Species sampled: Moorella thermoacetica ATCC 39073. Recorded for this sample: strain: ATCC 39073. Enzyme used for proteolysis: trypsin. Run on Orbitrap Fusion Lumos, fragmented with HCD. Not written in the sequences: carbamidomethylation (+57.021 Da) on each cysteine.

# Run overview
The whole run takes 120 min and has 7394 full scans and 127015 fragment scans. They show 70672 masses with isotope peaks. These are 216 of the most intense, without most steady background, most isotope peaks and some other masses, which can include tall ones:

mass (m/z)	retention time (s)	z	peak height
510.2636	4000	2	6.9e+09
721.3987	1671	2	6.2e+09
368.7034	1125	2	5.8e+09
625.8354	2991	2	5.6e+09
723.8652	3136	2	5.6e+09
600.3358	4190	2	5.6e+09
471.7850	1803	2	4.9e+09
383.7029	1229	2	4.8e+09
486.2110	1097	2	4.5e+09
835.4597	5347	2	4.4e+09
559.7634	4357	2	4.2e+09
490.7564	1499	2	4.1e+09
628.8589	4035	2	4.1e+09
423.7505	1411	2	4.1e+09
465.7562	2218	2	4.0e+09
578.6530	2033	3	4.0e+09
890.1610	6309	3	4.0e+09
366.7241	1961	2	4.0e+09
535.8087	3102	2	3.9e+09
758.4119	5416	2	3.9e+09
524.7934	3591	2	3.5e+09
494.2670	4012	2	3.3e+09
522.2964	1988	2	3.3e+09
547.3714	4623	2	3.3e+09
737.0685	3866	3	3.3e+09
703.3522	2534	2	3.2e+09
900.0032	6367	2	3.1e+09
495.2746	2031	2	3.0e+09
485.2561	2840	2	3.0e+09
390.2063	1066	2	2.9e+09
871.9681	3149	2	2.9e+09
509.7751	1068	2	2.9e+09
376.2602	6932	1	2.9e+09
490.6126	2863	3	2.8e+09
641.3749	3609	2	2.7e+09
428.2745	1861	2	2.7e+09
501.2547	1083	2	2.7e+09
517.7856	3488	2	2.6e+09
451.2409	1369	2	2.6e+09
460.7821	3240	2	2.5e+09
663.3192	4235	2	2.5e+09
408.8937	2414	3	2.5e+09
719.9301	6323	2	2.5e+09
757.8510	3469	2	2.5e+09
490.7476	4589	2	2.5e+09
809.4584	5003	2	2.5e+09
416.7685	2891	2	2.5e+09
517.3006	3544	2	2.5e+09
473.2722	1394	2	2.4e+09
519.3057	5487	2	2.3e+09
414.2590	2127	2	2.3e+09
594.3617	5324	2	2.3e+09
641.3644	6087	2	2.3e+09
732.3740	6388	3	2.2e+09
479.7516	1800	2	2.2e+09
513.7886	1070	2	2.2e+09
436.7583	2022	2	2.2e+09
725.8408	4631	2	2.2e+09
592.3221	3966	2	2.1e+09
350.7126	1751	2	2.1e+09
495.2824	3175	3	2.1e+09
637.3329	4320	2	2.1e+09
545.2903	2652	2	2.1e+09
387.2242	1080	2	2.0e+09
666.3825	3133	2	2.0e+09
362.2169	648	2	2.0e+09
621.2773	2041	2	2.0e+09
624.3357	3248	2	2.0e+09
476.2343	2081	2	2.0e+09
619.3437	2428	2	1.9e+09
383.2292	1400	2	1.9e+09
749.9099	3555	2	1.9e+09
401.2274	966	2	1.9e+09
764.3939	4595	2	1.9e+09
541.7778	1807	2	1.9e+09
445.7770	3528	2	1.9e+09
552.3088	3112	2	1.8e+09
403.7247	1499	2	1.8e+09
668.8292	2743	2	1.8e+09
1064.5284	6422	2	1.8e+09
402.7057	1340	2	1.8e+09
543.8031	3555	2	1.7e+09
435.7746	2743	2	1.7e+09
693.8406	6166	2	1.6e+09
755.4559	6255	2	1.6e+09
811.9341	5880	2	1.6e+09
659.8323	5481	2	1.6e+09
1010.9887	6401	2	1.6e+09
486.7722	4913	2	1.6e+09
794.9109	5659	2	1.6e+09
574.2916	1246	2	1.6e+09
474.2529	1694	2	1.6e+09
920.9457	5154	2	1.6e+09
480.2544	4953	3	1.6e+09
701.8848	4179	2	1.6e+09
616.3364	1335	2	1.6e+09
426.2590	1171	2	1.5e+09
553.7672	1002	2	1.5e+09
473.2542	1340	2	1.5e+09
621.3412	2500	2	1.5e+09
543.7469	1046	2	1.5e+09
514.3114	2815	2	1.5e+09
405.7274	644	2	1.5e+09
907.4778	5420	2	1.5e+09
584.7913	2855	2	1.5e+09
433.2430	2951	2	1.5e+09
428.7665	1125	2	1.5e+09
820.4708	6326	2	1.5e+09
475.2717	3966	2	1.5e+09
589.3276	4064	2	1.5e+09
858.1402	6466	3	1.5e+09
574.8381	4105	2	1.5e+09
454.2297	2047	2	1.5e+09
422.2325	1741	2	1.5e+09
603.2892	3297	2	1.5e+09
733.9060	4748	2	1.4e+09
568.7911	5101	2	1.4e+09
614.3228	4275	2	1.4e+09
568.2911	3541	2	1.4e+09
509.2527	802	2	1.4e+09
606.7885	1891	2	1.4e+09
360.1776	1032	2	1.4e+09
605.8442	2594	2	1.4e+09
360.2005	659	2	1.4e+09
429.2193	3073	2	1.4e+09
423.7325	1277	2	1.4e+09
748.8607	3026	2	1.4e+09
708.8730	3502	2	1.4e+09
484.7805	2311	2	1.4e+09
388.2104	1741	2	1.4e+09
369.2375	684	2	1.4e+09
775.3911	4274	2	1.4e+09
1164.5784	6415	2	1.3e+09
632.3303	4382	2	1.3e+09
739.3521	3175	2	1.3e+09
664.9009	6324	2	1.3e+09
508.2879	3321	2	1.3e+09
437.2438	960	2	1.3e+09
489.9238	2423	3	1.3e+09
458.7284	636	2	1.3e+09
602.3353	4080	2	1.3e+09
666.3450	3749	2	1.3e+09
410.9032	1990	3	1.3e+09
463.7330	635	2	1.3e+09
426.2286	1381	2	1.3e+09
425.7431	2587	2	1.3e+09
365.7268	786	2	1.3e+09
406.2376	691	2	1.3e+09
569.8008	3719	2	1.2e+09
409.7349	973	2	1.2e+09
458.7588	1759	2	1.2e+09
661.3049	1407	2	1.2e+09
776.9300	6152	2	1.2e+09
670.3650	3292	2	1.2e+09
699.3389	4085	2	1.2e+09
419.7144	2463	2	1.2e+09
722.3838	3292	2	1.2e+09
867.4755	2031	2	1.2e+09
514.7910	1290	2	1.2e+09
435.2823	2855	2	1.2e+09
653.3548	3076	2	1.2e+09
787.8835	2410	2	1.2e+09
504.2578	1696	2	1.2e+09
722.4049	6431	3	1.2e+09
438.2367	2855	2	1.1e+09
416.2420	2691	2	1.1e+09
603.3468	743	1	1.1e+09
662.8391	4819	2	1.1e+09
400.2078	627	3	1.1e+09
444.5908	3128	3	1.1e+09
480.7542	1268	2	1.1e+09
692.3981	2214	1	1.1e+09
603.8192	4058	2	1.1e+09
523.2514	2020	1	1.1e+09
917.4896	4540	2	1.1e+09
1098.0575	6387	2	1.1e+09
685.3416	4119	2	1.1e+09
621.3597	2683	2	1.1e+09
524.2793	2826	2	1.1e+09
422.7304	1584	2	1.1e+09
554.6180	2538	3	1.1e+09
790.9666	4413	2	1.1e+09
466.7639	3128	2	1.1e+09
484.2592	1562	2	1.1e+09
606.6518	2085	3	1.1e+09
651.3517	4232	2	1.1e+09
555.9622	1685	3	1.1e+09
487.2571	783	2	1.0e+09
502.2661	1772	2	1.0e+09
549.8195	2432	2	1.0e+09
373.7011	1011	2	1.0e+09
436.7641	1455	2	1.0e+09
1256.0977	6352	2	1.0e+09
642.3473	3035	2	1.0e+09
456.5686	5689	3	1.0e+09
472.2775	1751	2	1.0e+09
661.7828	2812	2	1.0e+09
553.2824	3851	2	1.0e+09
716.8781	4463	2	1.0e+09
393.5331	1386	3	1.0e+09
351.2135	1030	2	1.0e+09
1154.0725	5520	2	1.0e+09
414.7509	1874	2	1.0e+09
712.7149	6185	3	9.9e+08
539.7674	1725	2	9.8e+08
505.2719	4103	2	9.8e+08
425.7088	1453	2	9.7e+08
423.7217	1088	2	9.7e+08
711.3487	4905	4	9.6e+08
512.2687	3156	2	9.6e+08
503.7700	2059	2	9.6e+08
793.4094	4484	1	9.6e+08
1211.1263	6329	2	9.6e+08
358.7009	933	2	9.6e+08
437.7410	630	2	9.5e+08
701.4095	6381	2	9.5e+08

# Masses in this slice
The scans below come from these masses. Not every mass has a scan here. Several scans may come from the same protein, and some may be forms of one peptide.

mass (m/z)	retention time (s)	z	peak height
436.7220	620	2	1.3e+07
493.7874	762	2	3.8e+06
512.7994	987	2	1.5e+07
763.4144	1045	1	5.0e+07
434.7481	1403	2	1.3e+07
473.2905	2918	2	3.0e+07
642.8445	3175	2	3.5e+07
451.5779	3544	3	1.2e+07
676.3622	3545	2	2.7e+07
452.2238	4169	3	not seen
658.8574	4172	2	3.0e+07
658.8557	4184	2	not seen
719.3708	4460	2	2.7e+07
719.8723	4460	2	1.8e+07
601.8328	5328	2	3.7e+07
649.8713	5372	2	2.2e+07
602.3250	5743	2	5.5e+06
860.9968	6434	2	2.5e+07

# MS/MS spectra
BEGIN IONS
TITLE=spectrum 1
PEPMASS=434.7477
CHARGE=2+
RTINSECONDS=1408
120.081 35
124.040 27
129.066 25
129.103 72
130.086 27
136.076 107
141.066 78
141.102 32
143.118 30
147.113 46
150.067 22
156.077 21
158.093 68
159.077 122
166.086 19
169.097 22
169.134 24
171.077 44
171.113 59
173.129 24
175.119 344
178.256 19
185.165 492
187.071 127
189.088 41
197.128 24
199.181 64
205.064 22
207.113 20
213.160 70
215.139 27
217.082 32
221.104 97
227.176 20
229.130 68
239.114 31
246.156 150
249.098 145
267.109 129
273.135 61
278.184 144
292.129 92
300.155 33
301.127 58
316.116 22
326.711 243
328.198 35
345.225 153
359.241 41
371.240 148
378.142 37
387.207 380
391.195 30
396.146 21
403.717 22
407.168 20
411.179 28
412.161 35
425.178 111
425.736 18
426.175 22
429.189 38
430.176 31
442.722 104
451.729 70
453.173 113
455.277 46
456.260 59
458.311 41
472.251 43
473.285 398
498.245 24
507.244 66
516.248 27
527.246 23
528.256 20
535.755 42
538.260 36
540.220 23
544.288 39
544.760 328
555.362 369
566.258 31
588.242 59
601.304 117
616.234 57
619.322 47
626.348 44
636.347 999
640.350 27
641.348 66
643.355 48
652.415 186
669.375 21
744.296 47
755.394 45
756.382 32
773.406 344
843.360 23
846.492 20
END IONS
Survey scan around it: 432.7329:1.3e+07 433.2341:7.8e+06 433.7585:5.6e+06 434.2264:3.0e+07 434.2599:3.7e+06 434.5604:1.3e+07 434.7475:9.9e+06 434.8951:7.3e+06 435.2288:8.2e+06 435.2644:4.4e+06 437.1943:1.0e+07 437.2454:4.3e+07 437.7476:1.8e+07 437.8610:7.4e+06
Match: TDPPVLAR [confident]
Explained peaks: 158.093 = y1-NH3, 175.119 = y1, 189.088 = a2, 217.082 = b2, 229.130 = y2-NH3, 246.156 = y2, 278.184 = y5 2+, 326.711 = y6 2+, 359.241 = y3, 458.311 = y4, 555.362 = y5, 652.415 = y6
Likely co-fragmented peptide: VLGEEHYQVAR (3+), giving 213.160 = b2, 345.225 = y3, 473.285 = y4, 636.347 = y5, 773.406 = y6

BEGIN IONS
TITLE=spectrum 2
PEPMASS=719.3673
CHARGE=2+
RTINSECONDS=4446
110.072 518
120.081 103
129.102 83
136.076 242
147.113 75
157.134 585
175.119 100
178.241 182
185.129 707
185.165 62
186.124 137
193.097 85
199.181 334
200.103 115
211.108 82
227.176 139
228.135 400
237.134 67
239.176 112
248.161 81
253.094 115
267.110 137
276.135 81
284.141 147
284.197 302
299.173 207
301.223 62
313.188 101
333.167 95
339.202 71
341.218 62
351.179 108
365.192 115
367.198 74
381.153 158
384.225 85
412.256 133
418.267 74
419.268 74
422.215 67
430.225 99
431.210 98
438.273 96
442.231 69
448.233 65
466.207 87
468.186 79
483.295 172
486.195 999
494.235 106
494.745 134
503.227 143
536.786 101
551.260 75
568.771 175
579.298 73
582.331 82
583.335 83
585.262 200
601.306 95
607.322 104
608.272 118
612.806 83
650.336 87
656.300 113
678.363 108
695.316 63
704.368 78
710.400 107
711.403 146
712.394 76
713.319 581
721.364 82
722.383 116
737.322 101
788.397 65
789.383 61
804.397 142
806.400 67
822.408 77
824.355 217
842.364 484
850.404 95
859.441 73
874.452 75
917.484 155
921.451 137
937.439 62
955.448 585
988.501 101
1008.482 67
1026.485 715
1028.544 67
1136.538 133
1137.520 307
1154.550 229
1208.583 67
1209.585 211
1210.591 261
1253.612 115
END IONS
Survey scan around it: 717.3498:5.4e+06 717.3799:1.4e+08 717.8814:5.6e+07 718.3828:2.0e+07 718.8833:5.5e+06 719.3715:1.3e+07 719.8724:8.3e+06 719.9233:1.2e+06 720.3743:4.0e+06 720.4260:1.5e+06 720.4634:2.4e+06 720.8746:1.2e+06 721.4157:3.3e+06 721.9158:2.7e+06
Match: ALVQALEGAVHGGES [probable]
Explained peaks: 110.072 = imm(H), 157.134 = a2, 185.129 = b2, 200.103 = int. QA, 228.135 = int. VQ, 237.134 = int. VH, 284.197 = b3, 299.173 = int. VQA, 313.188 = int. QAL, 341.218 = int. LVQ, 351.179 = int. VHGG, 365.192 = int. GAVH, 381.153 = int. HGGE, 412.256 = b4, 442.231 = int. QALE, 468.186 = y5-H2O, 483.295 = b5, 486.195 = y5, 568.771 = y12-H2O 2+, 585.262 = y6, 656.300 = y7, 695.316 = y8-H2O, 713.319 = y8, 824.355 = y9-H2O, 842.364 = y9, 937.439 = y10-H2O, 955.448 = y10, 1008.482 = y11-H2O, 1026.485 = y11, 1136.538 = y12-H2O, 1137.520 = y12-NH3, 1154.550 = y12, 1253.612 = y13

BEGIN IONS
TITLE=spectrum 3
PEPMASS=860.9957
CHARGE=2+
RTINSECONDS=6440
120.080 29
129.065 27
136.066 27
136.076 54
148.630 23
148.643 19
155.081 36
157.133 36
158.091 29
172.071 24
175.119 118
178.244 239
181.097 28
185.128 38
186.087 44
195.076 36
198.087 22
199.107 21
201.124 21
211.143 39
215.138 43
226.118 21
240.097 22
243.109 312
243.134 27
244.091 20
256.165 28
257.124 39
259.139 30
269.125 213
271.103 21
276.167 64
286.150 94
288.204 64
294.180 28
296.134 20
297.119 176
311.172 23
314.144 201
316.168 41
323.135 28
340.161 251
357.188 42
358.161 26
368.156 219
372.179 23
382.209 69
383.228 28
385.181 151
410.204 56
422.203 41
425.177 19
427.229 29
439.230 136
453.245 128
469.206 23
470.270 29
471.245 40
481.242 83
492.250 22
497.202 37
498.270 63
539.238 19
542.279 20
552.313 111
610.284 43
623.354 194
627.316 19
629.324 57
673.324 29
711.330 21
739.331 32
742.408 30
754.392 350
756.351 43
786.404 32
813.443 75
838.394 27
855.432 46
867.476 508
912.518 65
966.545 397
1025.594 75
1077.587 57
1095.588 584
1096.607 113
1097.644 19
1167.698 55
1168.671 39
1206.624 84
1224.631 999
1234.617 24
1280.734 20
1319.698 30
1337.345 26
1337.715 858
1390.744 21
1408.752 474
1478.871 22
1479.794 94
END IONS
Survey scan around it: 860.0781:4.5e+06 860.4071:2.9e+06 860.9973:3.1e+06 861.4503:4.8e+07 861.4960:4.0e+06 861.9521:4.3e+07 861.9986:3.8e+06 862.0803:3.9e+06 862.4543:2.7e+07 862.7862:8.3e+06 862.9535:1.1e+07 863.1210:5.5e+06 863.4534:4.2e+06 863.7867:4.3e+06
Match: EIPTLAALVALPEDLR [probable]
Explained peaks: 158.091 = y1-NH3, 175.119 = y1, 215.138 = a2, 243.134 = b2, 288.204 = y2, 629.324 = y5, 742.408 = y6, 813.443 = y7, 912.518 = y8, 1025.594 = y9, 1280.734 = y12, 1478.871 = y14
Likely co-fragmented peptide: AGNAALEEVIMALYTR (2+), giving 129.065 = b2, 243.109 = b3, 276.167 = y2, 314.144 = b4, 385.181 = b5, 439.230 = y3, 552.313 = y4, 623.354 = y5, 754.392 = y6, 756.351 = b8, 867.476 = y7, 966.545 = y8, 1095.588 = y9, 1224.631 = y10, 1337.715 = y11, 1408.752 = y12, 1479.794 = y13

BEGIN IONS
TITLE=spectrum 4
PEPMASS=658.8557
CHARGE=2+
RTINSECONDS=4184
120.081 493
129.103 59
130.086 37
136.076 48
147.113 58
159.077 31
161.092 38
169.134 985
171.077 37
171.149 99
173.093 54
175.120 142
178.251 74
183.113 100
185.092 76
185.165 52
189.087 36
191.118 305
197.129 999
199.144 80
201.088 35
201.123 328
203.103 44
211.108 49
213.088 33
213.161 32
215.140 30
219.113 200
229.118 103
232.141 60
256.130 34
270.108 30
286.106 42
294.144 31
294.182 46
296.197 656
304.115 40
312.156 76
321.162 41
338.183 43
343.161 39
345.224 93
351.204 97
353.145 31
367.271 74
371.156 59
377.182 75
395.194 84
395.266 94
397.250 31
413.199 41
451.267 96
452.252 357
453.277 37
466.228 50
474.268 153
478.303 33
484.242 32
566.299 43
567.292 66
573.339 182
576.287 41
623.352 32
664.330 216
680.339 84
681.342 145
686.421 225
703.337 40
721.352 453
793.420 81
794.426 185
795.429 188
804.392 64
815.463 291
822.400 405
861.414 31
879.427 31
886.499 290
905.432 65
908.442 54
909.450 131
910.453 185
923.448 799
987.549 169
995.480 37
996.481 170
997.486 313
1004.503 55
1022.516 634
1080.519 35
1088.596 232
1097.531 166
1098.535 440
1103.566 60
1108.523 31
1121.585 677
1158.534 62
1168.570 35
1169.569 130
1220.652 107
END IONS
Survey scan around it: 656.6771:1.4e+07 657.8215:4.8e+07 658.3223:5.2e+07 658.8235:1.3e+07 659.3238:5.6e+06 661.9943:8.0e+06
Match: EVTTAELVELGR [confident]
Explained peaks: 175.120 = y1, 201.123 = a2, 211.108 = b2-H2O, 229.118 = b2, 232.141 = y2, 312.156 = b3-H2O, 345.224 = y3, 413.199 = b4-H2O, 474.268 = y4, 484.242 = b5-H2O, 573.339 = y5, 686.421 = y6, 815.463 = y7, 886.499 = y8, 987.549 = y9, 1088.596 = y10
Likely co-fragmented peptide: FATSDLNDLYR (2+), giving 219.113 = b2, 338.183 = y2, 451.267 = y3, 680.339 = y5, 793.420 = y6, 995.480 = y8

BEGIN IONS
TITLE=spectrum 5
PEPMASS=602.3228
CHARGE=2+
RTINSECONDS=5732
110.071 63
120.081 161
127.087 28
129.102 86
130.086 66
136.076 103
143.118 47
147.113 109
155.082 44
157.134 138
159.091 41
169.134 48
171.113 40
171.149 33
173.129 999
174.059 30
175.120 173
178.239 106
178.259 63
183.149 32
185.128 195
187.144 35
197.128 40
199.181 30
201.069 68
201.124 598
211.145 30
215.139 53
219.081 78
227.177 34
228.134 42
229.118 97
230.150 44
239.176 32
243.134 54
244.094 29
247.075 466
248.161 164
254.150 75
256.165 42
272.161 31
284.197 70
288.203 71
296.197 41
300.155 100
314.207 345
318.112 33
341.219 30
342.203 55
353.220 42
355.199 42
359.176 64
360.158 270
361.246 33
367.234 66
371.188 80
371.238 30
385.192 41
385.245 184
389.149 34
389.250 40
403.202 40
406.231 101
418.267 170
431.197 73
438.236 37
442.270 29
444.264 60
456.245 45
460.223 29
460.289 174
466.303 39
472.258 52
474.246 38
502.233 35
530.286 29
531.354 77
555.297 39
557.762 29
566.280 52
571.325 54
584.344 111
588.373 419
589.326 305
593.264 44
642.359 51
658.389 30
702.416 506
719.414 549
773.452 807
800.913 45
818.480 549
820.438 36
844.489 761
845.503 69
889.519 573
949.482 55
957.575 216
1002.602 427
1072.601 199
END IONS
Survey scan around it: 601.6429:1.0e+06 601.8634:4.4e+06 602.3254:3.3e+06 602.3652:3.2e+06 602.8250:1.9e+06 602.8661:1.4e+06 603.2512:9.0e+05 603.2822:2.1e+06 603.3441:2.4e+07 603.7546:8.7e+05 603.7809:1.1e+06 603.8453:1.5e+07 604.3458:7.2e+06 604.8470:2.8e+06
Match: MN[+0.9840]LAALEATLR [confident]
Explained peaks: 175.120 = y1, 219.081 = a2, 247.075 = b2, 256.165 = int. LAA, 288.203 = y2, 300.155 = int. N[+0.9840]LA, 360.158 = b3, 371.238 = y3-H2O, 389.250 = y3, 403.202 = a4, 431.197 = b4, 460.289 = y4, 502.233 = b5, 571.325 = y5-H2O, 589.326 = y5, 702.416 = y6, 773.452 = y7, 844.489 = y8, 957.575 = y9, 1072.601 = y10

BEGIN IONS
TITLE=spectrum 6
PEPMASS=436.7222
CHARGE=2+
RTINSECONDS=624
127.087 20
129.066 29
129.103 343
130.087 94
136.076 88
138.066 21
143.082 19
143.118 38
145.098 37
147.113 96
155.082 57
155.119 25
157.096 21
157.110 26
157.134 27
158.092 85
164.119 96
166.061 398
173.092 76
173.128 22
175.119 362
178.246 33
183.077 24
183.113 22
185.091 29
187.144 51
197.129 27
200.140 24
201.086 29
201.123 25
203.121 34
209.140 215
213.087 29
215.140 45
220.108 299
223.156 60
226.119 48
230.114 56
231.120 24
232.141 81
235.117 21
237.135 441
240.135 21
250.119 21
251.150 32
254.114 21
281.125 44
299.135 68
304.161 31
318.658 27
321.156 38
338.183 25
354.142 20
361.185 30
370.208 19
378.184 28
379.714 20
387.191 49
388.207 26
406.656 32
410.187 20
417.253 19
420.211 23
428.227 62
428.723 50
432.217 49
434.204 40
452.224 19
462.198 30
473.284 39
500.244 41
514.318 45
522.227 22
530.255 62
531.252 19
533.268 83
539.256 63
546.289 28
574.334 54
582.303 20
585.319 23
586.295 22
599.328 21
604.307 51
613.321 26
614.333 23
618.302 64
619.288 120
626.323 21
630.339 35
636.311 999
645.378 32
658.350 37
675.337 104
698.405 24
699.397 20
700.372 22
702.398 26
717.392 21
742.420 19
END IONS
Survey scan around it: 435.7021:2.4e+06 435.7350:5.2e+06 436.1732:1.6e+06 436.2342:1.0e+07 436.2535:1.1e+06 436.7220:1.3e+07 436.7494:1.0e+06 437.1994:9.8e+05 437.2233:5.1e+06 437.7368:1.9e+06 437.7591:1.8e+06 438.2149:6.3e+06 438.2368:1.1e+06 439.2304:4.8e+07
Match: VHPSNYR [confident]
Explained peaks: 136.076 = imm(Y), 157.110 = y1-H2O, 158.092 = y1-NH3, 175.119 = y1, 209.140 = a2, 237.135 = b2, 281.125 = int. PSN-H2O, 299.135 = int. PSN, 318.658 = y5 2+, 321.156 = y2-NH3, 338.183 = y2, 378.184 = y6-H2O 2+, 387.191 = y6 2+, 452.224 = y3, 462.198 = int. PSNY, 522.227 = y4-NH3, 539.256 = y4, 618.302 = y5-H2O, 619.288 = y5-NH3, 636.311 = y5

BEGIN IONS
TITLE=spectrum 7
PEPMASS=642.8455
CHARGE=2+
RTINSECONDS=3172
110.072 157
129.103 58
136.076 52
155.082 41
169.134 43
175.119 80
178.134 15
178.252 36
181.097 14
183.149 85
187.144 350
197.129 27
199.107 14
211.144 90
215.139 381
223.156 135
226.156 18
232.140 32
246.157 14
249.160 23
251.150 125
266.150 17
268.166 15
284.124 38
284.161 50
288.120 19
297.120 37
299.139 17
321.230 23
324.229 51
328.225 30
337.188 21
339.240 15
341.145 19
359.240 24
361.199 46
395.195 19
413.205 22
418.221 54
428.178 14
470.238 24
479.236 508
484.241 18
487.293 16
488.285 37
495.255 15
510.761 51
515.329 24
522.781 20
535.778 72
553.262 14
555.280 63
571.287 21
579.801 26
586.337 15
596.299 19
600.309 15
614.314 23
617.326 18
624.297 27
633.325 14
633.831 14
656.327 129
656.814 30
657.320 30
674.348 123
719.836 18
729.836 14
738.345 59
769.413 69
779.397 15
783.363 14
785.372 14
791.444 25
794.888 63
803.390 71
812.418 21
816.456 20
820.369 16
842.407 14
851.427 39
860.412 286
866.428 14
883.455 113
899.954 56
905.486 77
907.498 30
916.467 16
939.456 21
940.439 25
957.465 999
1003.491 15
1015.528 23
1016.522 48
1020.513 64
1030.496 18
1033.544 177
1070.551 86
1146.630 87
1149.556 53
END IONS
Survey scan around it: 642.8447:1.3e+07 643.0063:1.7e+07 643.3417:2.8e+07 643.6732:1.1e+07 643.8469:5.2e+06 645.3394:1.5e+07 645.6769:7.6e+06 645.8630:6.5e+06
Match: TLLPGEGEELAR [confident]
Explained peaks: 155.082 = int. PG, 175.119 = y1, 183.149 = int. LP-CO, 187.144 = a2, 197.129 = b2-H2O, 211.144 = int. LP, 215.139 = b2, 246.157 = y2, 268.166 = int. LPG, 284.124 = int. PGE, 324.229 = int. LLP, 328.225 = b3, 341.145 = int. PGEG, 359.240 = y3, 479.236 = y9 2+, 488.285 = y4, 535.778 = y10 2+, 617.326 = y5, 657.320 = y6-NH3, 674.348 = y6, 779.397 = b8-H2O, 803.390 = y7, 842.407 = y8-H2O, 860.412 = y8, 939.456 = y9-H2O, 940.439 = y9-NH3, 957.465 = y9, 1070.551 = y10
Likely co-fragmented peptide: HLQNFELNLR (2+), giving 251.150 = b2, 515.329 = y4, 791.444 = y6, 905.486 = y7, 1033.544 = y8, 1146.630 = y9

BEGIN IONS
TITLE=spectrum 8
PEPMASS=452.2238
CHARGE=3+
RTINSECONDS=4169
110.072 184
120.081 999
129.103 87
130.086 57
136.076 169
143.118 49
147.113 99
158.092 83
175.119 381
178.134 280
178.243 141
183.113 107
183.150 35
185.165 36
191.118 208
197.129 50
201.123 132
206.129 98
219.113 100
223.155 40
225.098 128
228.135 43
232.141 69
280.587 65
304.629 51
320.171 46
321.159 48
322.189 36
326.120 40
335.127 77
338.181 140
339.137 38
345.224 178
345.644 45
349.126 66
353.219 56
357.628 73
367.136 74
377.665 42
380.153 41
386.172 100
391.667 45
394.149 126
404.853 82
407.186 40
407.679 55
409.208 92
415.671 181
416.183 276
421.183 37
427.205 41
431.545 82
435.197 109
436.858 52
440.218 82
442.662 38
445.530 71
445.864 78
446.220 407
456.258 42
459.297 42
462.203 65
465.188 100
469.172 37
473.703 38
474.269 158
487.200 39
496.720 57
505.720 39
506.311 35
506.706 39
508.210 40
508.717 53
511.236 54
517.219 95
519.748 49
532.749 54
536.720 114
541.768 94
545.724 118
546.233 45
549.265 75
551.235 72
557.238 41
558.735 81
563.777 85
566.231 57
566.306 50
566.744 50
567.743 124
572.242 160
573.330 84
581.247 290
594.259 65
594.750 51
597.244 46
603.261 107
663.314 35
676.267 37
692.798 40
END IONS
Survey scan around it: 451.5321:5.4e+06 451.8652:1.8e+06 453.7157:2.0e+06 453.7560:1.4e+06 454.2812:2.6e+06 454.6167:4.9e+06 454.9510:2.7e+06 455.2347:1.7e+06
Against scan 4, this peptide measures about 37.95 Da heavier. The peaks in common include scan 4's y1, y2, y3, y4 and y5.
Match: EVTTAELVELGR with a calcium ion in place of two protons (+37.947 Da); the site is not settled [likely]
Explained peaks: 158.092 = y1-NH3, 175.119 = y1, 201.123 = a2, 232.141 = y2, 345.224 = y3, 409.208 = y11 3+, 427.205 = y7 2+, 446.220 = p-H2O 3+, 456.258 = y4-H2O, 474.269 = y4, 563.777 = y10 2+, 573.330 = y5

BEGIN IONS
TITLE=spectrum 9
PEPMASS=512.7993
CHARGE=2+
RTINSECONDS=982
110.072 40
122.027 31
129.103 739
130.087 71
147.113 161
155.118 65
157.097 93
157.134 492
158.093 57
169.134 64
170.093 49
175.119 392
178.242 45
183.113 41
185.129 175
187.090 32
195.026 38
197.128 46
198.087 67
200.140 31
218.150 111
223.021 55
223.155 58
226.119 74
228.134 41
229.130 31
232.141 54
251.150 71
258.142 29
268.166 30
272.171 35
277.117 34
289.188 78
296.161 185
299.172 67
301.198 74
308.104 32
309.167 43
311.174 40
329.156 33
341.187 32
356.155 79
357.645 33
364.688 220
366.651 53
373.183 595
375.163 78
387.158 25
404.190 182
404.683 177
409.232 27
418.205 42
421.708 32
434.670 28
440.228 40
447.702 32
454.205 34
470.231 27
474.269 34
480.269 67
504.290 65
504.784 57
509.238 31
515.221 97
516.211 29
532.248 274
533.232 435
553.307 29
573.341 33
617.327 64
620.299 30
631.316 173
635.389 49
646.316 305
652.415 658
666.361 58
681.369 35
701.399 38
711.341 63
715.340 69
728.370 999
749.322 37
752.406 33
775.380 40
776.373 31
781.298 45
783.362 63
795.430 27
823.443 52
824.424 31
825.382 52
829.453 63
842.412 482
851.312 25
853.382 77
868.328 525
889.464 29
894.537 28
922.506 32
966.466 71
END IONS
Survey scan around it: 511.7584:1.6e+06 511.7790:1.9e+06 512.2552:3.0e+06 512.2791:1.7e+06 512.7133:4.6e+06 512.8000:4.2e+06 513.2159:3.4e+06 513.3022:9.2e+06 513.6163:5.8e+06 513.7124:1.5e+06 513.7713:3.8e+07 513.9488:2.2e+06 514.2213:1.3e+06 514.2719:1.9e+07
Against scan 1, this peptide measures about 156.10 Da heavier. The peaks in common include that scan's y1 and y6. Shifted by that mass: scan 1's b2 to 373.183 (b3 here).
Match: RTDPPVLAR [probable]
Explained peaks: 158.093 = y1-NH3, 175.119 = y1, 229.130 = y2-NH3, 356.155 = b3-NH3, 373.183 = b3, 470.231 = b4, 504.290 = p-NH3 2+, 635.389 = y6-NH3, 652.415 = y6, 666.361 = b6
Likely co-fragmented peptide: ARPDIQAAVHAHPR (3+), giving 272.171 = y2, 409.232 = y3, 440.228 = b4, 480.269 = y4, 553.307 = b5, 617.327 = y5, 681.369 = b6, 752.406 = b7, 823.443 = b8, 922.506 = b9

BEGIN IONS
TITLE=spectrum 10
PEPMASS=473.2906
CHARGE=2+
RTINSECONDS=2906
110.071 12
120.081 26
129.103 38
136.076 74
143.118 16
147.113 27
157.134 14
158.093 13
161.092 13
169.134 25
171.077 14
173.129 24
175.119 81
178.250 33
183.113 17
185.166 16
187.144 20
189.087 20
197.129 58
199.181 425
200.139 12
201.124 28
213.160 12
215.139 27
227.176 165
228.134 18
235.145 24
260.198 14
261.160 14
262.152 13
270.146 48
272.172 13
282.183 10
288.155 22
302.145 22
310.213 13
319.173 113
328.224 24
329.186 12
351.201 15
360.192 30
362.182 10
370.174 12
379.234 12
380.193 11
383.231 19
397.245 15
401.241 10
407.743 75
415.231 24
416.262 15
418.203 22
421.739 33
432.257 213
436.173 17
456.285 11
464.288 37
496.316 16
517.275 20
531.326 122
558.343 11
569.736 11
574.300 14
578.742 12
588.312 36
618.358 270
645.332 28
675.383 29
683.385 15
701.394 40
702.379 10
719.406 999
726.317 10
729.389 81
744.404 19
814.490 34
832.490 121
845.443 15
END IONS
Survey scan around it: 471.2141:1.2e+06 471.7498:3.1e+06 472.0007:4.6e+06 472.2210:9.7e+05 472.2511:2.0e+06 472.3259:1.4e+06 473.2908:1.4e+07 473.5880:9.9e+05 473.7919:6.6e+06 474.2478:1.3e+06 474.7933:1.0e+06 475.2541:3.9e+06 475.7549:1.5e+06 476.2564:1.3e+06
Match: LLTSVLGSR [confident]
Explained peaks: 158.093 = y1-NH3, 161.092 = int. TS-CO, 171.077 = int. TS-H2O, 175.119 = y1, 185.166 = int. VL-CO, 187.144 = int. LT-CO, 189.087 = int. TS, 197.129 = int. LT-H2O, 199.181 = a2, 213.160 = int. VL, 215.139 = int. LT, 227.176 = b2, 262.152 = y2, 270.146 = int. TSV-H2O, 288.155 = int. TSV, 302.145 = y3-NH3, 310.213 = b3-H2O, 319.173 = y3, 328.224 = b3, 351.201 = y7-H2O 2+, 397.245 = b4-H2O, 401.241 = int. LTSV, 407.743 = y8-H2O 2+, 415.231 = y4-NH3, 432.257 = y4, 464.288 = p-H2O 2+, 496.316 = b5-H2O, 531.326 = y5, 618.358 = y6, 701.394 = y7-H2O, 702.379 = y7-NH3, 719.406 = y7, 832.490 = y8

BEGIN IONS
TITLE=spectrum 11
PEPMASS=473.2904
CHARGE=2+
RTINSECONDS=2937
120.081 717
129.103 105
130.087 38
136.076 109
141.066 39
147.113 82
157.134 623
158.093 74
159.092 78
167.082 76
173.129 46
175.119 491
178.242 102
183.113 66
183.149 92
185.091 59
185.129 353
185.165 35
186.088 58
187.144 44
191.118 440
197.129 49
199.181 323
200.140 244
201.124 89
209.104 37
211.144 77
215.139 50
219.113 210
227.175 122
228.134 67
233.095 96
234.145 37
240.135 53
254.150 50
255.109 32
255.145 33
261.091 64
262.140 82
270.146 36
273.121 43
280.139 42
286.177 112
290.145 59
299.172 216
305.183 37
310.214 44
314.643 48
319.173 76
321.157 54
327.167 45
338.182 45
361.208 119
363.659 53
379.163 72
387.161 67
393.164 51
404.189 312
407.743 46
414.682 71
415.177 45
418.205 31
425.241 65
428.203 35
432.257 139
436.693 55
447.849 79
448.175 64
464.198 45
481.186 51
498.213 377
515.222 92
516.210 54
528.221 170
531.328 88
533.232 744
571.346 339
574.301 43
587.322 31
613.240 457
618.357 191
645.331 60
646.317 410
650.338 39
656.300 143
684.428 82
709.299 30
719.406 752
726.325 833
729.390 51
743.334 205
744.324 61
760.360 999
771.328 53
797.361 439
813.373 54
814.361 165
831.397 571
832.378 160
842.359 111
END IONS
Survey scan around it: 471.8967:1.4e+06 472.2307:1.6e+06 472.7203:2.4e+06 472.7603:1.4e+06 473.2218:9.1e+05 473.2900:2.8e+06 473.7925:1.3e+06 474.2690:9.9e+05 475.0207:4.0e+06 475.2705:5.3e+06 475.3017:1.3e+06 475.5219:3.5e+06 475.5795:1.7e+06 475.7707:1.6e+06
The same precursor as scan 10. Shared peaks include that scan's b2, y1, y3, y4, y5, y6 and y7.
Match: LLTSVLGSR [confident]
Explained peaks: 158.093 = y1-NH3, 175.119 = y1, 199.181 = a2, 227.175 = b2, 310.214 = b3-H2O, 319.173 = y3, 407.743 = y8-H2O 2+, 432.257 = y4, 531.328 = y5, 618.357 = y6, 684.428 = b7, 719.406 = y7
Likely co-fragmented peptide: FALDCYR (2+), giving 219.113 = b2, 338.182 = y2, 498.213 = y3, 613.240 = y4, 726.325 = y5, 797.361 = y6

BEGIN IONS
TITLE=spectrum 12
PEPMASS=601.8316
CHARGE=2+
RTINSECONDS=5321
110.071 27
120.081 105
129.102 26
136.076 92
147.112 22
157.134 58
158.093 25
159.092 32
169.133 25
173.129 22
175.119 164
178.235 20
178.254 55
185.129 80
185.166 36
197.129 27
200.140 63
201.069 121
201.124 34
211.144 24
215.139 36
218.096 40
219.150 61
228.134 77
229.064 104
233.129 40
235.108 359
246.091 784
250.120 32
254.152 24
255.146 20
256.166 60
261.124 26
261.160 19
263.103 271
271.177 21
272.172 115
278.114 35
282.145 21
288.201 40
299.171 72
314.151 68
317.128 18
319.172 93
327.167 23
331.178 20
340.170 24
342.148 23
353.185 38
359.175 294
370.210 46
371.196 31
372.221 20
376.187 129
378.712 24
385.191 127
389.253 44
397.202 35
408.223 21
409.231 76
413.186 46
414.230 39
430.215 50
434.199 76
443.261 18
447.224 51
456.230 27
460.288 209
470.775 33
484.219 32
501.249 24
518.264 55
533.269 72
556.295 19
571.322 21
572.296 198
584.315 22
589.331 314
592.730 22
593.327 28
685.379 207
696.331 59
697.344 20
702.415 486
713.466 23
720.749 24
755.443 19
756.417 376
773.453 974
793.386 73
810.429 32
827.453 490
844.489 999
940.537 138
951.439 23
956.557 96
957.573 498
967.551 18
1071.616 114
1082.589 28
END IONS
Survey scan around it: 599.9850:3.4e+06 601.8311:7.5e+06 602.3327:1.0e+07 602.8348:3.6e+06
Compared with scan 5, the neutral mass is about 0.98 Da lighter. The peaks in common include scan 5's y2, y3, y4, y5, y6, y7, y8 and y9. Shifted by that mass: that scan's b2 to 246.091, b3 to 359.175, b4 to 430.215, b5 to 501.249, y10 to 1071.616.
Match: MNLAALEATLR [confident]
Explained peaks: 157.134 = int. LA-CO, 158.093 = y1-NH3, 175.119 = y1, 185.129 = int. LA, 197.129 = int. TL-H2O, 200.140 = int. NL-CO, 215.139 = int. TL, 218.096 = a2, 228.134 = int. NL, 229.064 = b2-NH3, 246.091 = b2, 256.166 = int. LAA, 271.177 = y2-NH3, 288.201 = y2, 299.171 = int. NLA, 331.178 = a3, 342.148 = b3-NH3, 359.175 = b3, 370.210 = int. NLAA, 372.221 = y3-NH3, 378.712 = y7-NH3 2+, 389.253 = y3, 413.186 = b4-NH3, 430.215 = b4, 443.261 = y4-NH3, 460.288 = y4, 470.775 = y9-NH3 2+, 484.219 = b5-NH3, 501.249 = b5, 571.322 = y5-H2O, 589.331 = y5, 702.415 = y6, 755.443 = y7-H2O, 773.453 = y7, 844.489 = y8, 957.573 = y9, 1071.616 = y10

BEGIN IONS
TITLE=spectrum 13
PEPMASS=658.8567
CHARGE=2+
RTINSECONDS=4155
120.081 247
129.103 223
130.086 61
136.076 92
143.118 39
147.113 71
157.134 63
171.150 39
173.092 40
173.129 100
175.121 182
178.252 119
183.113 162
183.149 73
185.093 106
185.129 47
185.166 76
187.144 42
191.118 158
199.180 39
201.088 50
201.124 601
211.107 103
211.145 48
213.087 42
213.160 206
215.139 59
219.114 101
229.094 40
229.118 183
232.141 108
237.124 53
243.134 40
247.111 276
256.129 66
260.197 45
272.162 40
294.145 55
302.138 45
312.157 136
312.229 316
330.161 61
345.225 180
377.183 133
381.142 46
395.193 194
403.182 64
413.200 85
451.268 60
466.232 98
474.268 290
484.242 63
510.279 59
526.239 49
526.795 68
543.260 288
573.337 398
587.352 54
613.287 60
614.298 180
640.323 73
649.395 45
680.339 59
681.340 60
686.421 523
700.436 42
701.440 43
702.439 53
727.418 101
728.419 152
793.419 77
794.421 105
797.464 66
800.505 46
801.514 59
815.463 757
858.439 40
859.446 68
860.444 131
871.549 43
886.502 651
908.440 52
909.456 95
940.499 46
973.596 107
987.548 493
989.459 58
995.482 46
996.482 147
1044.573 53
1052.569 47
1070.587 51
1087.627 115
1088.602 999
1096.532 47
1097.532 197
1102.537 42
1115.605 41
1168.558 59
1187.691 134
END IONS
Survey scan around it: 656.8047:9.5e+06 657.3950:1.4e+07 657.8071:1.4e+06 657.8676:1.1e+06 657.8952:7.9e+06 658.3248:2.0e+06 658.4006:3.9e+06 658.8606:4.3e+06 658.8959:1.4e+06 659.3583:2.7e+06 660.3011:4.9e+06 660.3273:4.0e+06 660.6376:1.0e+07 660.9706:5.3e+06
Same precursor as scan 4 and at about the same time. Recurring here: scan 4's y3, y4, y5, y6, y7, y8, y9 and y10.
Match: EVTTAELVELGR [confident]
Explained peaks: 173.092 = int. TA, 175.121 = y1, 185.166 = int. LV-CO, 201.088 = int. AE, 201.124 = a2, 211.107 = b2-H2O, 213.160 = int. LV, 215.139 = int. EL-CO, 229.118 = b2, 232.141 = y2, 243.134 = int. EL, 302.138 = int. TAE, 312.157 = b3-H2O, 345.225 = y3, 403.182 = int. TTAE, 413.200 = b4-H2O, 474.268 = y4, 484.242 = b5-H2O, 573.337 = y5, 613.287 = b6-H2O, 686.421 = y6, 815.463 = y7, 886.502 = y8, 987.548 = y9, 1070.587 = y10-H2O, 1088.602 = y10
Likely co-fragmented peptide: FATSDLNDLYR (2+), giving 219.114 = b2, 451.268 = y3, 680.339 = y5, 793.419 = y6, 995.482 = y8, 1096.532 = y9

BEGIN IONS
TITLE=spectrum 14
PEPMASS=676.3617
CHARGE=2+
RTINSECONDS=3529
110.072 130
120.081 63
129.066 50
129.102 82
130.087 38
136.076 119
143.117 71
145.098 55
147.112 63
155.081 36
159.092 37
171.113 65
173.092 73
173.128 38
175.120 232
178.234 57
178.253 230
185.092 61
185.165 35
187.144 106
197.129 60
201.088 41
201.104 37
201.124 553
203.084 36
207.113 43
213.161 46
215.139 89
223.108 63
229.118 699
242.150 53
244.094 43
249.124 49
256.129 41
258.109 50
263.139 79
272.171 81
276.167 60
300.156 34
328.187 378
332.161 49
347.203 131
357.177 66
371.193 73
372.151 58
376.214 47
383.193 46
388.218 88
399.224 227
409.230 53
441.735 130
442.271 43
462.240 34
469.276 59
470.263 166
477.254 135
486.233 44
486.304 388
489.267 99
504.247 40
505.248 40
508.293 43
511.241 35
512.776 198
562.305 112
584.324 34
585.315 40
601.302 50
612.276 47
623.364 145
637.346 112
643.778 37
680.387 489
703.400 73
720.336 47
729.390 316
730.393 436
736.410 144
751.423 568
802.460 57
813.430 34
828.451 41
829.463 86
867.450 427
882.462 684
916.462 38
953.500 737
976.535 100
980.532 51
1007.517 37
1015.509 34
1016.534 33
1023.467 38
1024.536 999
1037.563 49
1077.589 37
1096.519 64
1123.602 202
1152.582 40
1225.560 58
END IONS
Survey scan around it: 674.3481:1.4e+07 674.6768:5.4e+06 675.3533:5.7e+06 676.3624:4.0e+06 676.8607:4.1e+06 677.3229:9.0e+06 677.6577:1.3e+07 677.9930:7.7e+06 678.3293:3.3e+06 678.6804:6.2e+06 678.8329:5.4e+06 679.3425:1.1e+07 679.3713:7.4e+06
Match: DLVAAMAGHPLTR [confident]
Explained peaks: 110.072 = imm(H), 129.066 = int. AG, 143.117 = int. VA-CO, 171.113 = int. VA, 175.120 = y1, 185.165 = int. LV-CO, 187.144 = int. LT-CO, 197.129 = int. LT-H2O, 201.124 = a2, 203.084 = int. AM, 213.161 = int. LV, 215.139 = int. LT, 229.118 = b2, 242.150 = int. VAA, 276.167 = y2, 328.187 = b3, 376.214 = y7 2+, 399.224 = b4, 441.735 = y8 2+, 469.276 = y4-NH3, 470.263 = b5, 477.254 = y9 2+, 486.304 = y4, 512.776 = y10 2+, 562.305 = y11 2+, 601.302 = b6, 623.364 = y5, 680.387 = y6, 751.423 = y7, 882.462 = y8, 953.500 = y9, 1007.517 = y10-NH3, 1024.536 = y10, 1123.602 = y11

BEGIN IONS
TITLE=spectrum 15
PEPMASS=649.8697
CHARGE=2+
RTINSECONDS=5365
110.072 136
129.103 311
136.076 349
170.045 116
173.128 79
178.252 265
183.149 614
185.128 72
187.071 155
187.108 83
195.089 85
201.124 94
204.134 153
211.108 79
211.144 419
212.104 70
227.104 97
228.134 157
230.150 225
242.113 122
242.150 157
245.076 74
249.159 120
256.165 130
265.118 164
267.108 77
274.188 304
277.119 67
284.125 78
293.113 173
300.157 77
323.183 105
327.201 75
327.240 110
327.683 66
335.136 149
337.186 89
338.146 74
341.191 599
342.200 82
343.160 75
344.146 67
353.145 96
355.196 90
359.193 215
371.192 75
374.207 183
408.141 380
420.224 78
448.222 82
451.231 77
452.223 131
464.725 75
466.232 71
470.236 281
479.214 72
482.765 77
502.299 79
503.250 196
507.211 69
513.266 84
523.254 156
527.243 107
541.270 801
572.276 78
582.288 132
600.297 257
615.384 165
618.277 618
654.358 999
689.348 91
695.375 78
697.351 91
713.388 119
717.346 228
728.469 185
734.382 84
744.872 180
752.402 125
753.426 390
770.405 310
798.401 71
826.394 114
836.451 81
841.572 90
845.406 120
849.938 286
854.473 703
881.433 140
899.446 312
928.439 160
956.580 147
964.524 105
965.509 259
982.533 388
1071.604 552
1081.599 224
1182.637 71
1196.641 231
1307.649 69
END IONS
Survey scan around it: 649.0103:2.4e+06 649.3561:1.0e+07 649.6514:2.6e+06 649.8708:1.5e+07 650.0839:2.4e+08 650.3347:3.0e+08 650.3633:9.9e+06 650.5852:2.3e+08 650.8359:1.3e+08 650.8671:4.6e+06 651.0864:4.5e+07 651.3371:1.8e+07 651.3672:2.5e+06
Match: VQDDLLLLDVR [probable]
Explained peaks: 211.108 = b2-NH3, 228.134 = b2, 274.188 = y2, 343.160 = b3, 502.299 = y4, 615.384 = y5, 728.469 = y6, 956.580 = y8, 1071.604 = y9, 1182.637 = y10-NH3
Likely co-fragmented peptide: TKEPGSLGEPLYEDVQTVLAEHGK (4+), giving 204.134 = y2, 230.150 = b2, 341.191 = y3, 359.193 = b3, 470.236 = y4, 513.266 = b5, 541.270 = y5, 600.297 = b6, 654.358 = y6, 713.388 = b7, 753.426 = y7, 770.405 = b8, 854.473 = y8, 899.446 = b9, 982.533 = y9, 1081.599 = y10

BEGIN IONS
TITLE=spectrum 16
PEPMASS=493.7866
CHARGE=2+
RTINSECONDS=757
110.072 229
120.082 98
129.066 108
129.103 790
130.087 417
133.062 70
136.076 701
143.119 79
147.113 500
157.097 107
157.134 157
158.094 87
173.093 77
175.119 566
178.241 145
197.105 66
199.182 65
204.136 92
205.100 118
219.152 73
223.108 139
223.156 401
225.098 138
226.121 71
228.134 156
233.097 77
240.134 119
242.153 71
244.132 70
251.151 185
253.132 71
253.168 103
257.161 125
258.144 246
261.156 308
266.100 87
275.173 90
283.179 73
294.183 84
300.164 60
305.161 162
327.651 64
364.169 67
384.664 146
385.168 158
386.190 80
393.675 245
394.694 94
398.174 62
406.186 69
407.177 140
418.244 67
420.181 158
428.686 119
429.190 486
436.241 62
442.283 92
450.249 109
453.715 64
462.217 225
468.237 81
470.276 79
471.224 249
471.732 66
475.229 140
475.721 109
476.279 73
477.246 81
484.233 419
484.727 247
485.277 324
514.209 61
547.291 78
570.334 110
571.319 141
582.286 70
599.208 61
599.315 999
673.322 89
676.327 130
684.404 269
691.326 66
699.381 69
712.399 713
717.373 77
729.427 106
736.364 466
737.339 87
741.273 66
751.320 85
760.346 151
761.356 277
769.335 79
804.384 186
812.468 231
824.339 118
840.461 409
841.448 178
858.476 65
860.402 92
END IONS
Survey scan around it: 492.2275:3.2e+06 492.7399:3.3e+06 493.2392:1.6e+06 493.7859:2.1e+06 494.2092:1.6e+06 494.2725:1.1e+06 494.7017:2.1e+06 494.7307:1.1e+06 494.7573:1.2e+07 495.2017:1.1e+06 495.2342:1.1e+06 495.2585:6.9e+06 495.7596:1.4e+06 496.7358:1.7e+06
Match: LRAEELQK [confident]
Explained peaks: 129.103 = y1-H2O, 130.087 = y1-NH3, 147.113 = y1, 253.168 = b2-NH3, 257.161 = y2-H2O, 258.144 = y2-NH3, 275.173 = y2, 300.164 = b5 2+, 470.276 = b4, 485.277 = p-NH3 2+, 571.319 = a5, 582.286 = b5-NH3, 599.315 = b5, 684.404 = a6, 699.381 = y6-H2O, 712.399 = b6, 717.373 = y6, 812.468 = a7, 840.461 = b7

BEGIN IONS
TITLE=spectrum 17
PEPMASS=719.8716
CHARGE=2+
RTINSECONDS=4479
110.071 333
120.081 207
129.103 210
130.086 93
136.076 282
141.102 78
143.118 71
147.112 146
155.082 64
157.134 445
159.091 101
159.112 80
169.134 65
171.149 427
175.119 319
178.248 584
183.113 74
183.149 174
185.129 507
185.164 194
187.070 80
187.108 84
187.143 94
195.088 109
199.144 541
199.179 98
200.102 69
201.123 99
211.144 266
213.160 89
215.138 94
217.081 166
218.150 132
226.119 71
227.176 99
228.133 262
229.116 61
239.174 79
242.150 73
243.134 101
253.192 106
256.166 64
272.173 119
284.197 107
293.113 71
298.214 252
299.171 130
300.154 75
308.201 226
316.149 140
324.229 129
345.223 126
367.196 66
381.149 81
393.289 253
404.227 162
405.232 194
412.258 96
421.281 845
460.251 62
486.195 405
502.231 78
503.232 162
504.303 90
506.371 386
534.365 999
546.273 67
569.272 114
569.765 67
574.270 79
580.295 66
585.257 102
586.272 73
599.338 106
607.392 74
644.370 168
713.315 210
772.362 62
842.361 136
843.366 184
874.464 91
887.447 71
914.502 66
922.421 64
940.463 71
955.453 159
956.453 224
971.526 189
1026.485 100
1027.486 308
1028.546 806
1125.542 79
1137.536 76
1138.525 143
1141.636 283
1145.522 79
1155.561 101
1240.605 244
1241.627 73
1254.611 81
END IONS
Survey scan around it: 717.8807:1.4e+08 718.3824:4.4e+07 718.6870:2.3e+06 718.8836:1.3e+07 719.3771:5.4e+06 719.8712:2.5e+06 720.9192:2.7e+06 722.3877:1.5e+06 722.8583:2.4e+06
Match: ALVQALEGAVHGGES selected as M+1 [confident]
Explained peaks: 110.071 = imm(H), 157.134 = a2, 185.129 = b2, 217.081 = y2-H2O, 284.197 = b3, 412.258 = b4, 486.195 = y5, 569.272 = y12-NH3 2+, 585.257 = y6, 713.315 = y8, 842.361 = y9, 843.366 = y9 isotope, 955.453 = y10, 956.453 = y10 isotope, 1026.485 = y11, 1027.486 = y11 isotope, 1137.536 = y12-NH3

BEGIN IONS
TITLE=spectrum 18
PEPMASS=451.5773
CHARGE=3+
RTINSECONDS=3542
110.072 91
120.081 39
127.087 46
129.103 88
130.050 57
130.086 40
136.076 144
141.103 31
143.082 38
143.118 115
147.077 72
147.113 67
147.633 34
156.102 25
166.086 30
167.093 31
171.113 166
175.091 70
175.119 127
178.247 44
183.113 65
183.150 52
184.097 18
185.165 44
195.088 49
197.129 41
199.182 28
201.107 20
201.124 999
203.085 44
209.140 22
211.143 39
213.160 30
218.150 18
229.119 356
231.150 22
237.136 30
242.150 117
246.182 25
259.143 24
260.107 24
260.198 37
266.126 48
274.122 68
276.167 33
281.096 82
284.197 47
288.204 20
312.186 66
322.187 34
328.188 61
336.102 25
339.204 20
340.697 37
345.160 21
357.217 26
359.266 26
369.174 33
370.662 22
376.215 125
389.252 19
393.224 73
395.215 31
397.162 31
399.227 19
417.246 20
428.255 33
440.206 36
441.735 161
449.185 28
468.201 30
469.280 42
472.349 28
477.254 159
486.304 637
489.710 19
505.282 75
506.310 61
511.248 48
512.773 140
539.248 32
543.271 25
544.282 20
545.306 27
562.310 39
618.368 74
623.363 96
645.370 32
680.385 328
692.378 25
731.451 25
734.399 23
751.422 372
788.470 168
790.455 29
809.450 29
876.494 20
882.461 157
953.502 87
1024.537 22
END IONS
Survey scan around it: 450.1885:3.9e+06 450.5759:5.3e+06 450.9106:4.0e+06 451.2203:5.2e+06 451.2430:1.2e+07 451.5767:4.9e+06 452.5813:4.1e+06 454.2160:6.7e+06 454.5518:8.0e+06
Match: DLVAAMAGHPLTR selected as M+1 [confident]
Explained peaks: 110.072 = imm(H), 143.082 = int. AA, 143.118 = int. VA-CO, 167.093 = int. GH-CO, 171.113 = int. VA, 175.091 = int. AM-CO, 175.119 = y1, 183.150 = int. PL-CO, 185.165 = int. LV-CO, 195.088 = int. GH, 201.124 = a2, 203.085 = int. AM, 211.143 = int. PL, 213.160 = int. LV, 229.119 = b2, 242.150 = int. VAA, 259.143 = y2-NH3, 260.107 = int. MAG, 266.126 = int. AGH, 274.122 = int. AAM, 276.167 = y2, 284.197 = int. LVA, 312.186 = y5 2+, 328.188 = b3, 340.697 = y6 2+, 345.160 = int. AAMA, 376.215 = y7 2+, 389.252 = y3, 399.227 = b4, 441.735 = y8 2+, 469.280 = y4-NH3, 477.254 = y9 2+, 486.304 = y4, 512.773 = y10 2+, 562.310 = y11 2+, 623.363 = y5, 680.385 = y6, 734.399 = y7-NH3, 751.422 = y7, 882.461 = y8, 953.502 = y9, 1024.537 = y10

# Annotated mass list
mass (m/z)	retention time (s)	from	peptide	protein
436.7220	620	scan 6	VHPSNYR	selA
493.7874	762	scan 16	LRAEELQK	selA
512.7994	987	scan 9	RTDPPVLAR	selA
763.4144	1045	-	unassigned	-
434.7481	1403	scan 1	TDPPVLAR	selA
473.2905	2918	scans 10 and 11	LLTSVLGSR	selA
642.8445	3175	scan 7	TLLPGEGEELAR	selA
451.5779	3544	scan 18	DLVAAMAGHPLTR selected as M+1	selA
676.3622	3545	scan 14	DLVAAMAGHPLTR	selA
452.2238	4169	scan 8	EVTTAELVELGR, carrying a calcium ion in place of two protons (+37.947 Da) at an undetermined site (uncertain)	selA, if the peptide is right
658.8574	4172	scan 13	EVTTAELVELGR	selA
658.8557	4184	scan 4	EVTTAELVELGR	selA
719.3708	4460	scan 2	ALVQALEGAVHGGES	selA
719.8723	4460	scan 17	ALVQALEGAVHGGES selected as M+1	selA
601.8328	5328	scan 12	MNLAALEATLR	selA
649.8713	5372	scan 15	VQDDLLLLDVR	selA
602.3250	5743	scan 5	MN[+0.9840]LAALEATLR	selA
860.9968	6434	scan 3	EIPTLAALVALPEDLR	selA

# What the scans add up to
- Scans 1, 2, 3, 4, 5, 6, 7, 9, 10, 11, 12, 13, 14, 15, 16, 17 and 18: 12 peptides of L-seryl-tRNA(Sec) selenium transferase (selA, Q2RFK3). These scans cover residues 222-228, 235-246, 307-319, 326-336, 347-379 and 424-470 of its 470 residues. Scan 8 may belong here too.